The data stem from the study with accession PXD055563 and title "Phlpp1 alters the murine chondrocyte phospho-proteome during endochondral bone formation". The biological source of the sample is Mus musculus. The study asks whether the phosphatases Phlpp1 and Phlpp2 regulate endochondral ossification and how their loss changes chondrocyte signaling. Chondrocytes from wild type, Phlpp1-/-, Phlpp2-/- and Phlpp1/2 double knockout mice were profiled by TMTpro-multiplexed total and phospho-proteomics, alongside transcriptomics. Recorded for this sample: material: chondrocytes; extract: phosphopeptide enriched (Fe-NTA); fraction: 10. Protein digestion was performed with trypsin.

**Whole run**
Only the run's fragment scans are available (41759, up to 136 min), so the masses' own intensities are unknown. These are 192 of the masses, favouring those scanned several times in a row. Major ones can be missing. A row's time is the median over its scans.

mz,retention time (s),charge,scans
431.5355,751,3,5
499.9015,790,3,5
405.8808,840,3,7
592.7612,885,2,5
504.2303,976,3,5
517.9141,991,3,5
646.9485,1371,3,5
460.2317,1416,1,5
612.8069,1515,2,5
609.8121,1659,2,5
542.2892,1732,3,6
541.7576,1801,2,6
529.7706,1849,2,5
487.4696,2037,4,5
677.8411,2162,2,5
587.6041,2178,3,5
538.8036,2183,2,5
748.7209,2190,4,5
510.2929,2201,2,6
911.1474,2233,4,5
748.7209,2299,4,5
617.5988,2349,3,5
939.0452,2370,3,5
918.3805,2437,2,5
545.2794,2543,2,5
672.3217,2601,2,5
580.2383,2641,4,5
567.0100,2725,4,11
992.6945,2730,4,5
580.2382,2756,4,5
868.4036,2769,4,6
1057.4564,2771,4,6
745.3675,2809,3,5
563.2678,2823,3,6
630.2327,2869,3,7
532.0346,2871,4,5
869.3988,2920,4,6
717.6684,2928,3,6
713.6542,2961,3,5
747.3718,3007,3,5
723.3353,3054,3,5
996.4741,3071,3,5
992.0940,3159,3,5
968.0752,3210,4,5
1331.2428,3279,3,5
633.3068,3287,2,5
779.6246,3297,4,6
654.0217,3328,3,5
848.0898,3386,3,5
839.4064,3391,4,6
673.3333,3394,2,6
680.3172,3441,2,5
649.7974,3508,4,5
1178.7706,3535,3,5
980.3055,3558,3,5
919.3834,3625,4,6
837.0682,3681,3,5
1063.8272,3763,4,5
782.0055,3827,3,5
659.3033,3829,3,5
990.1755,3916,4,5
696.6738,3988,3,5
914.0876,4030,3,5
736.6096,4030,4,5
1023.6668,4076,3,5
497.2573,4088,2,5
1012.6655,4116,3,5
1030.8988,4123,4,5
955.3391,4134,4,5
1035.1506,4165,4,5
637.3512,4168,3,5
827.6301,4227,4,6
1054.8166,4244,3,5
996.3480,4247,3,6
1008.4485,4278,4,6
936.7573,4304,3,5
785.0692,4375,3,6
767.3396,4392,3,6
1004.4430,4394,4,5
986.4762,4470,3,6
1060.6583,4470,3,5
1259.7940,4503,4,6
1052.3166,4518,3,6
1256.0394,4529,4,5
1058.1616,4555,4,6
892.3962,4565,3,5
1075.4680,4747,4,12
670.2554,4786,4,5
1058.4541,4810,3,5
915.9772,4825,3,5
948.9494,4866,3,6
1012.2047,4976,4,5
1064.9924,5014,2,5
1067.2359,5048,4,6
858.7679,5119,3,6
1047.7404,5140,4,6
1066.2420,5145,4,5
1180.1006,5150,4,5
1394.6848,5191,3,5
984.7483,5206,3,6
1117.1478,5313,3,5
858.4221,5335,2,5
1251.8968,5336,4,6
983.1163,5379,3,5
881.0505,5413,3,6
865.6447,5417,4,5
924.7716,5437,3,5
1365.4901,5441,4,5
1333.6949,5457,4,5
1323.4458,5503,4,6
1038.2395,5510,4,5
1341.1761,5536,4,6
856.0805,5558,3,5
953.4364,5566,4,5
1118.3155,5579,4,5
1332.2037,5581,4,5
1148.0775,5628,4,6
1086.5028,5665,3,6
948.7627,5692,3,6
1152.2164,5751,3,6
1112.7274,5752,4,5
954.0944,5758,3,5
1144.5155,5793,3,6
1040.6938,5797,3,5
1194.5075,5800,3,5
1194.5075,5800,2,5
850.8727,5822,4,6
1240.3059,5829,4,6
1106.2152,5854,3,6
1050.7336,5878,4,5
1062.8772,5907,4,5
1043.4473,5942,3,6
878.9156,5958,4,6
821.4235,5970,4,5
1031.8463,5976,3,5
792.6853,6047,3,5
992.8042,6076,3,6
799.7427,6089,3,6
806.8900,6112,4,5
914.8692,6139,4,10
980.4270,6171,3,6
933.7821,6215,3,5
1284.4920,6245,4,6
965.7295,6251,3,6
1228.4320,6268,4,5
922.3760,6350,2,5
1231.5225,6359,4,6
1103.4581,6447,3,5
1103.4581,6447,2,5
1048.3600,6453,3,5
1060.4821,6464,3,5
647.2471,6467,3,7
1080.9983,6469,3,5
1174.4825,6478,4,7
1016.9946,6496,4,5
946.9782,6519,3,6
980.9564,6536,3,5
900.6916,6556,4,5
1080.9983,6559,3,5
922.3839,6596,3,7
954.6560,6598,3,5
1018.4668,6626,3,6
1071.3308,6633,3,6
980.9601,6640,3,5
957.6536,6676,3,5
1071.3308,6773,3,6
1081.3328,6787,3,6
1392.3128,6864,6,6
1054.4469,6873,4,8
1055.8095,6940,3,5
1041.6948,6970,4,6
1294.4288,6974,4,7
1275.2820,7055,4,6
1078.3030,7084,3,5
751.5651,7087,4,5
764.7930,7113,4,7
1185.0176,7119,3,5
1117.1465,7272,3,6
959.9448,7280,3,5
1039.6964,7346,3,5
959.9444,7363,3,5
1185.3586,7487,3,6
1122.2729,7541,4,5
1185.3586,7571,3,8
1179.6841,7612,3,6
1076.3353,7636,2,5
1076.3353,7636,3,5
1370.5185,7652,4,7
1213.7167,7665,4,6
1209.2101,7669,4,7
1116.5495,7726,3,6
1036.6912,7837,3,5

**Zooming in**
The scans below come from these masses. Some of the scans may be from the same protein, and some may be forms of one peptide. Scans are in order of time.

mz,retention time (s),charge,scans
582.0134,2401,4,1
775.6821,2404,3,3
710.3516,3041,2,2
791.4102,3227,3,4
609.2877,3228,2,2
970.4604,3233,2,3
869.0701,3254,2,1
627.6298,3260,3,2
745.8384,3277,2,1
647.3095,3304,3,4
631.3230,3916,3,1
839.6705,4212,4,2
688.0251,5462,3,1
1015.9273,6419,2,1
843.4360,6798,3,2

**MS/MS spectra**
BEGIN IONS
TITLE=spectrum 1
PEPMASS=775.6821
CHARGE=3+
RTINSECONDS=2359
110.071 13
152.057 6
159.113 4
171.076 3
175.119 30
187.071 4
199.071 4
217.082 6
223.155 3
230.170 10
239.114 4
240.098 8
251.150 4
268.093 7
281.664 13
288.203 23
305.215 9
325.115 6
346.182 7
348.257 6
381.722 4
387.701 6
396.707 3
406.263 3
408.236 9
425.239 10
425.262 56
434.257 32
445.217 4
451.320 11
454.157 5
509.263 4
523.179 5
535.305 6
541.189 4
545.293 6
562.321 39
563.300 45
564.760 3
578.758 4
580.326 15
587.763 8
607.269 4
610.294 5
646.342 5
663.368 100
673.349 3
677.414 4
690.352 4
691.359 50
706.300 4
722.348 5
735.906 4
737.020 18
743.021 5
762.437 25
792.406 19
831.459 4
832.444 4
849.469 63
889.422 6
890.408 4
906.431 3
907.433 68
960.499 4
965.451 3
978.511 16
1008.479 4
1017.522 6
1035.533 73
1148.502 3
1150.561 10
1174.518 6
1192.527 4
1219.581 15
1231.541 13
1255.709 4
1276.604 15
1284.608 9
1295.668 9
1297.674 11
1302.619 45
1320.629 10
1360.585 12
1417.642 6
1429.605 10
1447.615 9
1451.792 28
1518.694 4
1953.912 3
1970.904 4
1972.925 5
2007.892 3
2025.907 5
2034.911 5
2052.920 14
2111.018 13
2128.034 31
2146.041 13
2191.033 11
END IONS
Likeliest peptide: (+304.21)-EEQTDTS(+79.97)DGESVTHHIR
ID confidence: 99%
Peak identities: imm. H 110.071, y1 175.119, int. GE 187.071, int. TD-H2O 199.071, int. TD 217.082, int. HI-CO 223.155, int. TH 239.114, int. HI 251.150, y4 2+ 281.664, y2 288.203, intact tag 305.215, y6 2+ 381.722, a1 406.263, y3-NH3 408.236, y7 2+ 425.239, y3 425.262, b1 434.257, y9-H2O 2+ 509.263, a2 535.305, b2-H2O 545.293, y4 562.321, b2 563.300, y11-H3PO4 2+ 610.294, y5-NH3 646.342, y5 663.368, b3-H2O 673.349, b3 691.359, parent-H3PO4 3+ 743.021, y6 762.437, b4 792.406, y7-H2O 831.459, y7-NH3 832.444, y7 849.469, b5-H2O 889.422, b5-NH3 890.408, b5 907.433, y8-H2O 960.499, y8 978.511, b6 1008.479, y9-H2O 1017.522, y9 1035.533, y10 1150.561, b8-H3PO4 1192.527, y11-H3PO4 1219.581, y12-H3PO4 1320.629

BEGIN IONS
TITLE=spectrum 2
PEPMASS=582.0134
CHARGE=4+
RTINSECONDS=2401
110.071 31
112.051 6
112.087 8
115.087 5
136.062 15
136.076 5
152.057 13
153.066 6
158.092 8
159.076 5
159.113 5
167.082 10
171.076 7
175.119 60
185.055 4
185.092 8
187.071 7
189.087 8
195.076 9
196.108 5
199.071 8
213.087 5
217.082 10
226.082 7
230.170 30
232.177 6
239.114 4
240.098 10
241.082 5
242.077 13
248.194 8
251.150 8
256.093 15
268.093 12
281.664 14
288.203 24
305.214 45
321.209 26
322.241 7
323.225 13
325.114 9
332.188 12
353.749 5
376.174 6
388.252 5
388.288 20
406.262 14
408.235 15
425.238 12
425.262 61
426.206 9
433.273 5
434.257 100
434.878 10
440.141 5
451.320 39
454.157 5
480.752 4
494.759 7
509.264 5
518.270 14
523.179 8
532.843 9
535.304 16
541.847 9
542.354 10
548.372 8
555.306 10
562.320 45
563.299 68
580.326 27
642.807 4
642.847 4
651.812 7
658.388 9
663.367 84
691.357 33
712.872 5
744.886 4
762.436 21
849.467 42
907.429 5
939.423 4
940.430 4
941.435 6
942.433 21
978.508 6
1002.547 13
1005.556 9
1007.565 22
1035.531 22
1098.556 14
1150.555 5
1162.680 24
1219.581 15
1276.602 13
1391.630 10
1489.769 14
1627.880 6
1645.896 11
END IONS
Same neutral mass as scan 1, at another charge. Recurring here: that scan's y4 2+, y5, y6, y7, y7 2+, y8, y9 and y10.
Likeliest peptide: (+304.21)-EEQTDTS(+79.97)DGESVTHHIR
ID confidence: 80%
Lower-ranked matches: (+304.21)-EEQTDT(+79.97)SDGESVTHHIR, probability 15%
Positional isomers that this scan does not fully resolve.
Peak identities under the best match: imm. H 110.071, imm. R-NH3 112.087, y1-NH3 158.092, int. GE-CO 159.076, y1 175.119, int. GE 187.071, int. TD-CO 189.087, int. TD-H2O 199.071, int. TD 217.082, int. TH 239.114, int. HI 251.150, y4 2+ 281.664, y2 288.203, intact tag 305.214, y5 2+ 332.188, int. THH 376.174, a1 406.262, y3-NH3 408.235, y7 2+ 425.238, y3 425.262, b1 434.257, y8-H2O 2+ 480.752, y9-H2O 2+ 509.264, y9 2+ 518.270, a2 535.304, y4 562.320, b2 563.299, y5 663.367, b3 691.357, y6 762.436, y7 849.467, b5 907.429, y8 978.508, y9 1035.531, y10 1150.555, y11-H3PO4 1219.581

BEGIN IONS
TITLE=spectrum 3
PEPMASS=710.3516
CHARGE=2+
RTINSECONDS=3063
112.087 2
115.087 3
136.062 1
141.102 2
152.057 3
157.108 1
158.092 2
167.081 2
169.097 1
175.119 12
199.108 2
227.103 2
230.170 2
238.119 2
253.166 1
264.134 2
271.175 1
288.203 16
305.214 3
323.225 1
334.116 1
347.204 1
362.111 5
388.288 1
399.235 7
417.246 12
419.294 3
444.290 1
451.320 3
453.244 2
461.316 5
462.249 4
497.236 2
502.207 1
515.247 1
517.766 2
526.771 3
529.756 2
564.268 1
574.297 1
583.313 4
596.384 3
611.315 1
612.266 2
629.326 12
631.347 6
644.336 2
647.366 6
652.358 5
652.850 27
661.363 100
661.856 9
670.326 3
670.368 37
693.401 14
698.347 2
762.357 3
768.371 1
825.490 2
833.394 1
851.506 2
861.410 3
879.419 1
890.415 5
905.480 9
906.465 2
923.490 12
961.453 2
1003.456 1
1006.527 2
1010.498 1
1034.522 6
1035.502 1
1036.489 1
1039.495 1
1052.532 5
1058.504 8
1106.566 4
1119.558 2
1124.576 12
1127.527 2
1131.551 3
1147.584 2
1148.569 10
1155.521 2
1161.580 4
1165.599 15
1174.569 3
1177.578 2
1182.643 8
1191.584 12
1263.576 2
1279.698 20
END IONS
Likeliest peptide: (+304.21)-RYS(+79.97)PDELR
ID confidence: 99%
Peak identities: imm. R-NH3 112.087, y1-H2O 157.108, y1-NH3 158.092, y1 175.119, y2-NH3 271.175, y2 288.203, intact tag 305.214, y3-H2O 399.235, y3 417.246, b5-H3PO4 2+ 453.244, b1 461.316, y4-NH3 515.247, b6-H3PO4 2+ 517.766, a2 596.384, y5-H2O 611.315, y5 629.326, parent-H3PO4 2+ 661.363, b3-H3PO4 693.401, y6-H3PO4 698.347, y7-H3PO4 861.410, b5-H3PO4 905.480, b5 1003.456, b6-H3PO4 1034.522

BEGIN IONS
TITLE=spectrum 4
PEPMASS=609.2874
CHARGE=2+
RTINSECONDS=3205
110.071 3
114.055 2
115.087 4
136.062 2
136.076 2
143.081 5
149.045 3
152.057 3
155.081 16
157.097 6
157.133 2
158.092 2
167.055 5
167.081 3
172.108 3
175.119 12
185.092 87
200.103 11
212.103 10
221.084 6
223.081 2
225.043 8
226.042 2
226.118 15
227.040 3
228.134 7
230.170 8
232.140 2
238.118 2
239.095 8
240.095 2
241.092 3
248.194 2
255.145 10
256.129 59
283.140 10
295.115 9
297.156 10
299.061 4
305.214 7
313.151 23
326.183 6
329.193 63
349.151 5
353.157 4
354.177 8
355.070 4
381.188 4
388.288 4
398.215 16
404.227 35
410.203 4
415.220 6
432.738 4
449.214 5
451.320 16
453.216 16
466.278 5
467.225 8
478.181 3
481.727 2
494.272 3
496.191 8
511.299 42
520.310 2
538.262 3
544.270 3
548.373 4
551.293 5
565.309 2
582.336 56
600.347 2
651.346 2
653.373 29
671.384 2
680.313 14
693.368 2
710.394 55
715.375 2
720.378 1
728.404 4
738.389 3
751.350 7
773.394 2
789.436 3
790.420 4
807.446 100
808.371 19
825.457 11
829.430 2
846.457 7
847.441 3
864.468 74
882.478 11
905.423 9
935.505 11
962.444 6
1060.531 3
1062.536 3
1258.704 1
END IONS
Likeliest peptide: (+42.01)-AAAGPGAALS(+79.97)PGR
ID confidence: 99%
Peak identities: b1 114.055, int. AA-CO 115.087, int. AA 143.081, int. GP 155.081, a2 157.097, y1-NH3 158.092, b2-H2O 167.081, y1 175.119, b2 185.092, int. AAG 200.103, int. GPG 212.103, int. AGP 226.118, a3 228.134, y2 232.140, b3-H2O 238.118, b3 256.129, int. AGPG 283.140, int. AAGP 297.156, b4 313.151, y3 329.193, y4-H3PO4 398.215, y9-H3PO4 2+ 404.227, b5 410.203, y10-H3PO4 2+ 432.738, b6-H2O 449.214, y9 2+ 453.216, b6 467.225, y4-H2O 478.181, y10 2+ 481.727, y4 496.191, y5-H3PO4 511.299, b7 538.262, y6-H3PO4 582.336, y7-H3PO4 653.373, y6 680.313, y8-H3PO4 710.394, y7 751.350, y9-H3PO4 807.446, y8 808.371, y10-H3PO4 864.468, y9 905.423, y11-H3PO4 935.505, y10 962.444

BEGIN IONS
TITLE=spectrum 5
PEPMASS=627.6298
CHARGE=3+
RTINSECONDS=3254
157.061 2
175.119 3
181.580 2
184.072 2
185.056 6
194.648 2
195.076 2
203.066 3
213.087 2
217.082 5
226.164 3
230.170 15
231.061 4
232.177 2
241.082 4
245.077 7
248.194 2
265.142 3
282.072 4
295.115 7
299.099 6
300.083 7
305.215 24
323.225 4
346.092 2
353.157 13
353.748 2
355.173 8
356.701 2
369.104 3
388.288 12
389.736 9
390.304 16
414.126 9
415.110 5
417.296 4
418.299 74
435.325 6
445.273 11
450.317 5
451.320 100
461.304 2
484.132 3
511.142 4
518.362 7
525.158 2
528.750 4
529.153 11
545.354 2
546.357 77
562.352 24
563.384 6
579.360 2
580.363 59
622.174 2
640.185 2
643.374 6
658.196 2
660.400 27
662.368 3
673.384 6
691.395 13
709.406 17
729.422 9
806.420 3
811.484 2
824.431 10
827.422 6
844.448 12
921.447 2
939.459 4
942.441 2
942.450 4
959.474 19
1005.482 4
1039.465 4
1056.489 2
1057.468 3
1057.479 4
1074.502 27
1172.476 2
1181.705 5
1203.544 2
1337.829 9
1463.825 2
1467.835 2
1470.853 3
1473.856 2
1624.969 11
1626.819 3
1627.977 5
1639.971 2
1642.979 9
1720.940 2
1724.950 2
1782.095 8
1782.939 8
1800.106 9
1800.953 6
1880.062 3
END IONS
Likeliest peptide: (+304.21)-LQNS(+79.97)DDDEEK(+304.21)
ID confidence: 99%
Peak identities: int. DD-CO 203.066, int. DE-CO 217.082, y1 2+ 226.164, int. DD 231.061, int. DE 245.077, intact tag 305.215, a1 390.304, b1 418.299, y1 451.320, a2 518.362, b2 546.357, y2-H2O 562.352, y2 580.363, b3-NH3 643.374, b3 660.400, y3-H2O 691.395, y3 709.406, b4-H3PO4 729.422, y4-H2O 806.420, y4 824.431, b5-H3PO4 844.448, y5-H2O 921.447, y5 939.459, b6-H3PO4 959.474, b7-H3PO4 1074.502, b7 1172.476, b8-H3PO4 1203.544

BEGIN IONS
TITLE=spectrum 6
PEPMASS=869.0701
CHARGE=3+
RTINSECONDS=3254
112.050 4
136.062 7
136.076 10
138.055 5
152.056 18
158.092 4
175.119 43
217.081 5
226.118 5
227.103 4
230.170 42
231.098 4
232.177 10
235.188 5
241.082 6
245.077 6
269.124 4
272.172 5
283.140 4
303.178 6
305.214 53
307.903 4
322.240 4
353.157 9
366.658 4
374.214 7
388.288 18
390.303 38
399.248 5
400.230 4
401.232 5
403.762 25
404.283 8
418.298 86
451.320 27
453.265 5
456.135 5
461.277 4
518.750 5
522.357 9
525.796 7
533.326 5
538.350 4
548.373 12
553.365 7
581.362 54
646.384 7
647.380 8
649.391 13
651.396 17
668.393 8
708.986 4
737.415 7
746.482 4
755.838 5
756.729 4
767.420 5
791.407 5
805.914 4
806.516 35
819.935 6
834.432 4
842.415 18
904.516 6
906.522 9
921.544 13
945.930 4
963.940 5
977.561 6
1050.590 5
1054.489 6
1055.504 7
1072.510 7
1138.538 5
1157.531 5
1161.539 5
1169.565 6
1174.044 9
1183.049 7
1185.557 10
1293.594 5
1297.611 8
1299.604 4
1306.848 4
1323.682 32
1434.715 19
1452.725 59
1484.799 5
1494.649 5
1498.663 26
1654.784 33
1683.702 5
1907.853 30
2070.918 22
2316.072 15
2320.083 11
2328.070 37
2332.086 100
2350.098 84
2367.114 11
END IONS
Likeliest peptide: (+304.21)-IYSS(+79.97)DSDEGSEEDK(+304.21)AQR at M+1
ID confidence: 95%
Peak identities: imm. Y 136.076, y1-NH3 158.092, y1 175.119, int. SE 217.081, int. DE 245.077, y2 303.178, intact tag 305.214, y3 374.214, a1 390.303, y4 2+ 403.762, b1 418.298, y5 2+ 461.277, y6 2+ 525.796, a2 553.365, b2 581.362, b3 668.393, b4-H3PO4 737.415, y4 806.516, y5-NH3 904.516, y5 921.544, y6 1050.590, y9 1323.682, y10-H2O 1434.715, y10 1452.725, y12 1654.784

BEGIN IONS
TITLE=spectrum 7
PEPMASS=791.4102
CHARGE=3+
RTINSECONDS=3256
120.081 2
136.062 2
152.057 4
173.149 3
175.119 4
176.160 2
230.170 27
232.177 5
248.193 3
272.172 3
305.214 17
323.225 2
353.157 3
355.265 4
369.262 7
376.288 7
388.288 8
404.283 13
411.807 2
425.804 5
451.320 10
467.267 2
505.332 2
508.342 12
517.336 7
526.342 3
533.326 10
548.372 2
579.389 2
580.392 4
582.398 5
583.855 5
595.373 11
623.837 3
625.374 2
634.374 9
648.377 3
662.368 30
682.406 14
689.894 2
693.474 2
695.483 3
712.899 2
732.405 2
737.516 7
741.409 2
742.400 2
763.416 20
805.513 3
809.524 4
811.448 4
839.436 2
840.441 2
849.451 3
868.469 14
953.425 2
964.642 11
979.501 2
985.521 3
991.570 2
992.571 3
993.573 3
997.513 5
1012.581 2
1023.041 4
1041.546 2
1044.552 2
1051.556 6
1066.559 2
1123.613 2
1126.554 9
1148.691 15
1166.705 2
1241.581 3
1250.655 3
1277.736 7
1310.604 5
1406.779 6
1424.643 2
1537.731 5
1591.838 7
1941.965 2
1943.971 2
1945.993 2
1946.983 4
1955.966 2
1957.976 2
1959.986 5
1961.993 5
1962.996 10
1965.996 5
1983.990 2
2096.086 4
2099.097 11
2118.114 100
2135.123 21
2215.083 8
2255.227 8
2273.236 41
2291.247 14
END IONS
Likeliest peptide: (+304.21)-K(+304.21)LNS(+79.97)DEEGESSGK(+304.21)
ID confidence: 99%
Peak identities: intact tag 305.214, b1 2+ 369.262, b2 2+ 425.804, y1 451.320, y2 508.342, b4-H3PO4 2+ 517.336, y3 595.373, b5 2+ 623.837, y4 682.406, b8-H3PO4 2+ 732.405, b1 737.516, y5 811.448, b10-H3PO4 2+ 840.441, y6 868.469, b3 964.642, y7-H2O 979.501, y7 997.513, y8 1126.554, b5-H3PO4 1148.691, y9 1241.581, b6-H3PO4 1277.736, y10-H3PO4 1310.604, b7-H3PO4 1406.779, y11-H3PO4 1424.643, y12-H3PO4 1537.731

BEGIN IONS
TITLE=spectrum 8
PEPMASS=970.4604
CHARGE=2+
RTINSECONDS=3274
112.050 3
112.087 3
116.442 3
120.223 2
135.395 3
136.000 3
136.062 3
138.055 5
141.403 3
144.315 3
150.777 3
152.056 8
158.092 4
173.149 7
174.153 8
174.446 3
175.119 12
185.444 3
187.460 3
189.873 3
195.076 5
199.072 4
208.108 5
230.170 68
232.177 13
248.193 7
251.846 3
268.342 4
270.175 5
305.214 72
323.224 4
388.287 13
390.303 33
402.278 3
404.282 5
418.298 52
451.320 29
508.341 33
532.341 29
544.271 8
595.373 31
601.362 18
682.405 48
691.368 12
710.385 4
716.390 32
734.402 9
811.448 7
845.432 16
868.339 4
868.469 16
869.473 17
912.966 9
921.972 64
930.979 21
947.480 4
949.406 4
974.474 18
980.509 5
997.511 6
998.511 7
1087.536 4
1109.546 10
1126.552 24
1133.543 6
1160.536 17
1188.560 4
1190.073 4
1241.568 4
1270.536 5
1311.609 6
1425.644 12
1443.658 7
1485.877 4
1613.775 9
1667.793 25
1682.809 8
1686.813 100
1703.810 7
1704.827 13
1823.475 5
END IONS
Relative to scan 7, this peptide measures about 432.30 Da lighter. Shared peaks include scan 7's y1, y2, y3, y4, y5, y6, y7 and y8. Shifted by that mass: that scan's b3 to 532.341 (b2 here).
Likeliest peptide: (+304.21)-LNS(+79.97)DEEGESSGK(+304.21)
ID confidence: 99%
Peak identities: intact tag 305.214, a1 390.303, b1 418.298, y1 451.320, y2 508.341, b2 532.341, y3 595.373, b3-H3PO4 601.362, y4 682.405, b4-H3PO4 716.390, y5 811.448, b5-H3PO4 845.432, y6 868.469, y6 13C 869.473, b6-H3PO4 974.474, y7 997.511, y7 13C 998.511, y8 1126.552, b8-H3PO4 1160.536

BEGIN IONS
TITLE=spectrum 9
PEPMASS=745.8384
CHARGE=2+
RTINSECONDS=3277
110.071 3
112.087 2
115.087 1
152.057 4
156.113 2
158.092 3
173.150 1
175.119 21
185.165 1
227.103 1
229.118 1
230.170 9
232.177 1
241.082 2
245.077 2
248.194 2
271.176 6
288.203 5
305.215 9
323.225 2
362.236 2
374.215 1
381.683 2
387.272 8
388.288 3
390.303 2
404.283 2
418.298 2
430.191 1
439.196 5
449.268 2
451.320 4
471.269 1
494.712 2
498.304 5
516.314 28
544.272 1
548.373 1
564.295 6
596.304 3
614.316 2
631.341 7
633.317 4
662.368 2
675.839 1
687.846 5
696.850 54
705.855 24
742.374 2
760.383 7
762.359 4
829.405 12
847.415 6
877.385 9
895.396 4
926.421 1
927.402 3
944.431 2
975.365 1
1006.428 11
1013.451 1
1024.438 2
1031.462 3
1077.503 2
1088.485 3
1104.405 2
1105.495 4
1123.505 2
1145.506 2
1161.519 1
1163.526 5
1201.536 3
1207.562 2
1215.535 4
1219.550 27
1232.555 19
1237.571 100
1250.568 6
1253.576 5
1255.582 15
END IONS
Likeliest peptide: (+304.21)-GSDS(+79.97)EDEVLR
ID confidence: 99%
Peak identities: imm. R-NH3 112.087, y1-NH3 158.092, y1 175.119, y2-NH3 271.176, y2 288.203, intact tag 305.215, b1 362.236, y3 387.272, b2 449.268, y4-H2O 498.304, y4 516.314, b3 564.295, y5-NH3 614.316, y5 631.341, b4-H3PO4 633.317, parent-H3PO4 2+ 696.850, y6-H2O 742.374, y6 760.383, b5-H3PO4 762.359, y7-H3PO4 829.405, b6-H3PO4 877.385, y8-H3PO4 944.431, b6 975.365, b7-H3PO4 1006.428, y9-H3PO4 1031.462, b7 1104.405, b8-H3PO4 1105.495

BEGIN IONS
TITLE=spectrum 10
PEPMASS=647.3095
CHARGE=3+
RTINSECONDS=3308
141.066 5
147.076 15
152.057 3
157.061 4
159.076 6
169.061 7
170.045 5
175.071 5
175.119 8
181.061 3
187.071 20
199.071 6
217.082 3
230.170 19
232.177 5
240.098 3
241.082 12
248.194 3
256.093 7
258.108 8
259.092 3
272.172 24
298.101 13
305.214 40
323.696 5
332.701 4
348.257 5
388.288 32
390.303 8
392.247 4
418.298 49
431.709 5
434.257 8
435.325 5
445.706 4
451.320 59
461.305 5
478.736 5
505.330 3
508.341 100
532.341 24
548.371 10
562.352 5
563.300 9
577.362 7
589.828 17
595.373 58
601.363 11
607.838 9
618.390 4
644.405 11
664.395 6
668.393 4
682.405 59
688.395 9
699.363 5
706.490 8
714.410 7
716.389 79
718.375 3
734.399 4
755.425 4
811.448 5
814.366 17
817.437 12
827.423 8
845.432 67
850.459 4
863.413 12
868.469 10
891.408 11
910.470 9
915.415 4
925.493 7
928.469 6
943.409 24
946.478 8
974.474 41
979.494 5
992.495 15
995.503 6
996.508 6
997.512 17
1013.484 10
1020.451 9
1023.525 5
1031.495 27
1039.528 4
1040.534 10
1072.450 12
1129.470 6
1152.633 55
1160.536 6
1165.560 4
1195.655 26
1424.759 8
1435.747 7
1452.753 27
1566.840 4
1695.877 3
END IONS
Same neutral mass as scan 8, at another charge. Shared peaks include scan 8's b2, y1, y2, y3, y4, y5, y6 and y7.
Likeliest peptide: (+304.21)-LNS(+79.97)DEEGESSGK(+304.21)
ID confidence: 99%
Peak identities: int. SS-CO 147.076, int. SS-H2O 157.061, int. EG-CO 159.076, int. EG-H2O 169.061, int. SS 175.071, int. EG 187.071, int. ES-H2O 199.071, int. ES 217.082, int. EE-H2O 241.082, int. EE 259.092, intact tag 305.214, y4-H2O 2+ 332.701, a1 390.303, b1 418.298, y1 451.320, y2 508.341, b2 532.341, y3-H2O 577.362, y3 595.373, b3-H3PO4 601.363, y4-H2O 664.395, y4 682.405, b4-H3PO4 716.389, y5 811.448, b4 814.366, b5-H3PO4 845.432, y6-H2O 850.459, y6 868.469, a5 915.415, b5 943.409, b6-H3PO4 974.474, y7-H2O 979.494, y7 997.512, b7-H3PO4 1031.495, b6 1072.450, b7 1129.470, b8-H3PO4 1160.536

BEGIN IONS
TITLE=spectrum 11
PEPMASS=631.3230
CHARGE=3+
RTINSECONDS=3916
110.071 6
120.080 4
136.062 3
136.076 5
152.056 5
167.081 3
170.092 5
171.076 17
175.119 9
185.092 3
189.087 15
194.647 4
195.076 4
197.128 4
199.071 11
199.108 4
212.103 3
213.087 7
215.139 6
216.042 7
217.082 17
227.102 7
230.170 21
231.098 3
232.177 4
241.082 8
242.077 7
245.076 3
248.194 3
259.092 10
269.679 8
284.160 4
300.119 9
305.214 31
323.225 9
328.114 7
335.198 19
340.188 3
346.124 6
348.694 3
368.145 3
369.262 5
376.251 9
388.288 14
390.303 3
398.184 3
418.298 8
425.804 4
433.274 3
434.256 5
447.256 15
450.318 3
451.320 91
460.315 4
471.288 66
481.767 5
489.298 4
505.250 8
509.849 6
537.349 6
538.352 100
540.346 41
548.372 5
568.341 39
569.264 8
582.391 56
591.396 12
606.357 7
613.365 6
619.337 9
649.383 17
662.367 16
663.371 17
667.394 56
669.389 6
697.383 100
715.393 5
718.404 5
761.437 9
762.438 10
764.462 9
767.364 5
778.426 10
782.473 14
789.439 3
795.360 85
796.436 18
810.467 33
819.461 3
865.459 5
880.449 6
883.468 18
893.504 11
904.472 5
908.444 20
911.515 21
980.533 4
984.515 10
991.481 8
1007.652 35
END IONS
Likeliest peptide: (+304.21)-PS(+79.97)PELTSEESK(+304.21)
ID confidence: 99%
Peak identities: int. TS-H2O 171.076, int. TS 189.087, int. LT-H2O 197.128, int. SE-H2O 199.071, int. PE-CO 199.108, int. LT 215.139, int. SE 217.082, int. PE 227.102, int. EE-CO 231.098, int. EE-H2O 241.082, int. EE 259.092, y2 2+ 269.679, intact tag 305.214, int. SEE-H2O 328.114, int. PEL 340.188, int. SEE 346.124, y1 451.320, b2-H3PO4 471.288, y2 538.352, b3-H3PO4 568.341, b2 569.264, y3-H2O 649.383, y3 667.394, b4-H3PO4 697.383, a4 767.364, y4-H2O 778.426, b4 795.360, y4 796.436, b5-H3PO4 810.467, y5-H2O 865.459, a5 880.449, y5 883.468, b5 908.444, b6-H3PO4 911.515, y6 984.515, b6-H2O 991.481

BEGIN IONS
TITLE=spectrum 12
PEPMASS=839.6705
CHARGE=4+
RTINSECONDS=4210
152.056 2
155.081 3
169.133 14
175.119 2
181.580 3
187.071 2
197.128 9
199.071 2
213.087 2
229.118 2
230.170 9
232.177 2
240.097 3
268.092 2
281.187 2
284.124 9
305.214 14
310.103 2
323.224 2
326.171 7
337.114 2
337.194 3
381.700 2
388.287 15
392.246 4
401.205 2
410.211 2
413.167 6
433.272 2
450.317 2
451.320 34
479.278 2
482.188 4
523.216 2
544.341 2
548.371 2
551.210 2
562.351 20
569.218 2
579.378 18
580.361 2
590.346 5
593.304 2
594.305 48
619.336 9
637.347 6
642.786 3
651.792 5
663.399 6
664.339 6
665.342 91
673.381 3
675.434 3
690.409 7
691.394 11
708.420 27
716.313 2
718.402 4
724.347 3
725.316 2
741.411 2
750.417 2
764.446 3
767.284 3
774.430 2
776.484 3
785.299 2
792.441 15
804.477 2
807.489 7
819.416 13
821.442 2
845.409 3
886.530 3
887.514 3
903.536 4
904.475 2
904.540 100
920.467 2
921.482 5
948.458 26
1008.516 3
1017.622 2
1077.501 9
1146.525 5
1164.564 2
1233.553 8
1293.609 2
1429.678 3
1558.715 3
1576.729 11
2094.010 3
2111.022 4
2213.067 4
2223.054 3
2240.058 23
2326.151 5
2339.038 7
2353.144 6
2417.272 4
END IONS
Likeliest peptide: (+304.21)-SSDAPGEES(+79.97)SSETEK(+304.21)EIPVEQK(+304.21)
ID confidence: 55%
Lower-ranked matches: (+304.21)-SSDAPGEESS(+79.97)SETEK(+304.21)EIPVEQK(+304.21), probability 25%; (+304.21)-SSDAPGEESSS(+79.97)ETEK(+304.21)EIPVEQK(+304.21), probability 15%
Positional isomers that this scan does not fully resolve.
Peak identities under the best match: int. PG 155.081, int. PV-CO 169.133, int. DA 187.071, int. PV 197.128, int. VE 229.118, int. DAP 284.124, intact tag 305.214, int. PVE 326.171, b1 392.246, int. PGEE 413.167, y1 451.320, b2 479.278, y2-NH3 562.351, y2 579.378, b3 594.305, a4 637.347, int. TEK(+304.21) 663.399, b4 665.342, int. K(+304.21)EI 675.434, y3-H2O 690.409, y3-NH3 691.394, y3 708.420, int. ETEK(+304.21) 792.441, int. EK(+304.21)EI 804.477, y4 807.489, b6 819.416, y5-H2O 886.530, y5-NH3 887.514, y5 904.540, a7 920.467, b7 948.458, y6 1017.622, b8 1077.501, b9-H3PO4 1146.525, b10-H3PO4 1233.553, b16 2339.038

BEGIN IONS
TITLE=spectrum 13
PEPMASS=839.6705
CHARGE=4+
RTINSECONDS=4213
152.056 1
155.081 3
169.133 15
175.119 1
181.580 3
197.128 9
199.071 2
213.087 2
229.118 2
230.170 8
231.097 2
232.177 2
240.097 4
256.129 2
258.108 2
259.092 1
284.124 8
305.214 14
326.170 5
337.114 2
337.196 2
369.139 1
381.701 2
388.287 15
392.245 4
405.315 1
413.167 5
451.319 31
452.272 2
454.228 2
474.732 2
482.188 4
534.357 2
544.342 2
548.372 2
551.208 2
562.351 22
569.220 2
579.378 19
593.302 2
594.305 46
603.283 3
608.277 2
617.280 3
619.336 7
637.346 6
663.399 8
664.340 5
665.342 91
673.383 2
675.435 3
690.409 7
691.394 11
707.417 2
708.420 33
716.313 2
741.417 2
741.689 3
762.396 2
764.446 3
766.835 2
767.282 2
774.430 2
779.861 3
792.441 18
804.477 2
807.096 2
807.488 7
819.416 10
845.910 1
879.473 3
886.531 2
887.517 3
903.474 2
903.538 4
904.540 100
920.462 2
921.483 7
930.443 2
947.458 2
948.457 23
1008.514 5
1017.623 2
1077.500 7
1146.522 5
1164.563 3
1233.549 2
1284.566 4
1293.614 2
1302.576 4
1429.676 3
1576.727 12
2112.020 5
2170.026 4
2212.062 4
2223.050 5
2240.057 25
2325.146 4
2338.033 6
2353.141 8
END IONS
Likeliest peptide: (+304.21)-SSDAPGEES(+79.97)SSETEK(+304.21)EIPVEQK(+304.21)
ID confidence: 75%
Lower-ranked matches: (+304.21)-SSDAPGEESS(+79.97)SETEK(+304.21)EIPVEQK(+304.21), probability 20%
Positional isomers that this scan does not fully resolve.
Peak identities under the best match: int. PG 155.081, int. PV-CO 169.133, int. PV 197.128, int. ET-H2O 213.087, int. VE 229.118, int. ET 231.097, int. EQ-H2O 240.097, int. EQ 258.108, int. EE 259.092, int. DAP 284.124, intact tag 305.214, int. PVE 326.170, b1 392.245, int. PGEE 413.167, y1 451.319, int. PVEQ 454.228, y2-NH3 562.351, y2 579.378, b3 594.305, a4 637.346, int. TEK(+304.21) 663.399, b4 665.342, int. K(+304.21)EI 675.435, y3-H2O 690.409, y3-NH3 691.394, y3 708.420, b5 762.396, int. ETEK(+304.21) 792.441, int. EK(+304.21)EI 804.477, y4 807.488, b6 819.416, y5-H2O 886.531, y5-NH3 887.517, y5 904.540, a7 920.462, b7-H2O 930.443, b7 948.457, y6 1017.623, b8 1077.500, b9-H3PO4 1146.522, b10-H3PO4 1233.549, b15-H3PO4 2112.020

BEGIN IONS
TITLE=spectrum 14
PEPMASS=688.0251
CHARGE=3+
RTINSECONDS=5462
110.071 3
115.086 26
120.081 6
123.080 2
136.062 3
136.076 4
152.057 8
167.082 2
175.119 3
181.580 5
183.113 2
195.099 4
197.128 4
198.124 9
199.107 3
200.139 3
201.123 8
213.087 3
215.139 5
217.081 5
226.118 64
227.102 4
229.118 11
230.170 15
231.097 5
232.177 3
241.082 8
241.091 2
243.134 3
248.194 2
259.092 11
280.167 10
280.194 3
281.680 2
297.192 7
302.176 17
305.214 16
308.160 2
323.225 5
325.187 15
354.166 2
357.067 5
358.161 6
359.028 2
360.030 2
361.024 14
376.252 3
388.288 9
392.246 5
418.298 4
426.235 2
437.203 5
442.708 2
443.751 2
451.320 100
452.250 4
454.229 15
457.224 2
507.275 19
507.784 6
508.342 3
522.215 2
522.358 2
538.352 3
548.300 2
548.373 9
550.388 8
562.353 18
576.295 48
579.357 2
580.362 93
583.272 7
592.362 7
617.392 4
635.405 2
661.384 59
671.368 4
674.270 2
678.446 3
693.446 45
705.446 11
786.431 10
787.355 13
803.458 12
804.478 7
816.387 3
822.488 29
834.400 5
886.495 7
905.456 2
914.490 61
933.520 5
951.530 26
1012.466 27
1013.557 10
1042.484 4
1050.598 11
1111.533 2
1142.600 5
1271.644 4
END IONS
Likeliest peptide: (+304.21)-SDS(+79.97)LPQVEELEK(+304.21)
ID confidence: 99%
Peak identities: int. PQ-CO 198.124, int. VE-CO 201.123, int. EL-CO 215.139, int. PQ 226.118, int. VE 229.118, int. EE-CO 231.097, int. EE-H2O 241.082, int. EL 243.134, int. EE 259.092, y2-H2O 2+ 281.680, intact tag 305.214, int. PQV 325.187, int. VEE 358.161, b1 392.246, y1 451.320, int. PQVE 454.229, b2 507.275, y2-H2O 562.353, b3-H3PO4 576.295, y2 580.362, int. PQVEE 583.272, b3 674.270, y3 693.446, b5-H3PO4 786.431, b4 787.355, y4-H2O 804.478, y4 822.488, b6-H3PO4 914.490, y5-H2O 933.520, y5 951.530, b6 1012.466, b7-H3PO4 1013.557, y6 1050.598, b7 1111.533, b8-H3PO4 1142.600, b9-H3PO4 1271.644

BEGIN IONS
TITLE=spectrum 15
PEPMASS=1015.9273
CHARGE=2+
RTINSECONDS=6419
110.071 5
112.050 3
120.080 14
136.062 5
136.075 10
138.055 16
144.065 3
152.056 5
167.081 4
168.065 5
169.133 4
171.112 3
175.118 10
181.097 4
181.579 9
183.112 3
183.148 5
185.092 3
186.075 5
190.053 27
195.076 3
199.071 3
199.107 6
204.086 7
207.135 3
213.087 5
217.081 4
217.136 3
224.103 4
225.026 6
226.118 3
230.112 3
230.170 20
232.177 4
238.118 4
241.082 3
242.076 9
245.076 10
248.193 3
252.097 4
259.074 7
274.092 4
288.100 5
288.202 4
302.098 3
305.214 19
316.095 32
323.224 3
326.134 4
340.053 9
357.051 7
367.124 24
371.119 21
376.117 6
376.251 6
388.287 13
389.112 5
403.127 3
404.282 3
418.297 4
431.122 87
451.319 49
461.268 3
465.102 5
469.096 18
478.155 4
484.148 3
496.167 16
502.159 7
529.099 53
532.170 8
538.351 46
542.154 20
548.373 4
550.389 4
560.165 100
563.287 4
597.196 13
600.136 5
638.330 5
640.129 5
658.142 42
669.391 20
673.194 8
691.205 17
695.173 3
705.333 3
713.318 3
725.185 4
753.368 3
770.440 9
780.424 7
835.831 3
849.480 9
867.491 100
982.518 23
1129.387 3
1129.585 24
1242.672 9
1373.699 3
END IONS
Likeliest peptide: (+42.01)-M(+15.99)S(+79.97)GDEMIFDPTMSK(+304.21)
ID confidence: 99%
Peak identities: imm. F 120.080, int. PT-CO 171.112, int. PT-H2O 181.097, int. DP-CO 185.092, b1 190.053, int. PT 199.107, int. DP 213.087, int. DE-CO 217.081, int. S(+79.97)G 225.026, int. DE 245.076, b2-H3PO4 259.074, int. GDE 302.098, intact tag 305.214, b3-H3PO4 316.095, int. S(+79.97)GD 340.053, b2 357.051, int. DEM 376.117, b4-H3PO4 431.122, y1 451.319, b4-CH4SO 465.102, int. S(+79.97)GDE 469.096, b4 529.099, y2 538.351, b5-H3PO4 560.165, b5-H2O 640.129, b5 658.142, y3 669.391, b6-H3PO4 691.205, b6-CH4SO 725.185, y4 770.440, y5-H2O 849.480, y5 867.491, y6 982.518, y7 1129.585, y8 1242.672, y9 1373.699

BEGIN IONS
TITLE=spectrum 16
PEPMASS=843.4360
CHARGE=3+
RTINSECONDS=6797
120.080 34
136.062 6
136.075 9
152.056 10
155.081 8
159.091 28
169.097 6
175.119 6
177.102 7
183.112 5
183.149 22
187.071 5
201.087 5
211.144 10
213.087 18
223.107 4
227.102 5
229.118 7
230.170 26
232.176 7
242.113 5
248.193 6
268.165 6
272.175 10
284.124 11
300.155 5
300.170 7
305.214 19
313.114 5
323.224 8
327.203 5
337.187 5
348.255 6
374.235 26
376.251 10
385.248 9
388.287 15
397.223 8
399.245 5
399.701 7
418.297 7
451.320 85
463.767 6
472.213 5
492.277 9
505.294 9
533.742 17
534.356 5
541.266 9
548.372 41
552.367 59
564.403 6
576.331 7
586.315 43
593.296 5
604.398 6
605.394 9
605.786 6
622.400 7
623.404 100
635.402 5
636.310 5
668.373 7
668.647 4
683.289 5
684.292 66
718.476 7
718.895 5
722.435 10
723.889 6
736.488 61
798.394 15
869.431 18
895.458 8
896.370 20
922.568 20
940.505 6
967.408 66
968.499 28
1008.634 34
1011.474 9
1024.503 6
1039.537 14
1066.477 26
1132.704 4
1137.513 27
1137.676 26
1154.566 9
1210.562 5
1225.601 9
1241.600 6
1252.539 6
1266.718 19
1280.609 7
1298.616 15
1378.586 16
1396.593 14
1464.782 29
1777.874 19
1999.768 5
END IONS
Likeliest peptide: (+304.21)-S(+79.97)PDPDAVADSGPLWLATK(+304.21)
ID confidence: 99%
Peak identities: int. GP 155.081, imm. W 159.091, int. PL-CO 183.149, int. DA 187.071, int. PL 211.144, int. PD 213.087, int. SGP 242.113, int. GPL 268.165, int. LW-CO 272.175, int. PDA 284.124, int. LW 300.170, intact tag 305.214, int. PLW 397.223, y1 451.320, b1 472.213, y2-H2O 534.356, a2 541.266, y2 552.367, b3-H3PO4 586.315, y3-H2O 605.394, y3 623.404, b3 684.292, y4-H2O 718.476, y4 736.488, b5-H3PO4 798.394, b6-H3PO4 869.431, b5 896.370, y5 922.568, b6 967.408, b7-H3PO4 968.499, b8-H3PO4 1039.537, b7 1066.477, y7 1132.704, b8 1137.513, b9-H3PO4 1154.566, b10-H3PO4 1241.600, b9 1252.539, b11-H3PO4 1298.616, b11-H2O 1378.586, b11 1396.593

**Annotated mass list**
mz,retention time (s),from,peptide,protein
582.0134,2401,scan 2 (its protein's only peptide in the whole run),(+304.21)-EEQTDTS(+79.97)DGESVTHHIR (site uncertain),Gnl1 (rests on one peptide)
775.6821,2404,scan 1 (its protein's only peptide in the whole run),(+304.21)-EEQTDTS(+79.97)DGESVTHHIR,Gnl1 (rests on one peptide)
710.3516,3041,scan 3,(+304.21)-RYS(+79.97)PDELR,Phf10
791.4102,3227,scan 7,(+304.21)-K(+304.21)LNS(+79.97)DEEGESSGK(+304.21),Leo1
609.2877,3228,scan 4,(+42.01)-AAAGPGAALS(+79.97)PGR,a variant or close relative of Phf10
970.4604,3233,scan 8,(+304.21)-LNS(+79.97)DEEGESSGK(+304.21),Leo1
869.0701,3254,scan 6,(+304.21)-IYSS(+79.97)DSDEGSEEDK(+304.21)AQR at M+1,Leo1
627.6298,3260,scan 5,(+304.21)-LQNS(+79.97)DDDEEK(+304.21),Leo1
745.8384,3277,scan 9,(+304.21)-GSDS(+79.97)EDEVLR,Leo1
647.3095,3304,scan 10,(+304.21)-LNS(+79.97)DEEGESSGK(+304.21),Leo1
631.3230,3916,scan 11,(+304.21)-PS(+79.97)PELTSEESK(+304.21),Hsph1
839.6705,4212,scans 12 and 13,(+304.21)-SSDAPGEES(+79.97)SSETEK(+304.21)EIPVEQK(+304.21) (site uncertain),Ddx21
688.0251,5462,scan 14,(+304.21)-SDS(+79.97)LPQVEELEK(+304.21),Ssh1
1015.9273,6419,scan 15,(+42.01)-M(+15.99)S(+79.97)GDEMIFDPTMSK(+304.21),Eif2s2
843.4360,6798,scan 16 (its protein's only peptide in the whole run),(+304.21)-S(+79.97)PDPDAVADSGPLWLATK(+304.21),Usp19 (rests on one peptide)

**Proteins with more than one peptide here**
- Scans 3 and 4: 2 peptides of PHD finger protein 10 (Phf10, Q9D8M7) or of its close relatives.
- Scans 5, 6, 7, 8, 9 and 10: 5 peptides of RNA polymerase-associated protein LEO1 (Leo1, Q5XJE5). These scans cover residues 176-185, 277-286, 606-622 and 628-640 of its 667 residues.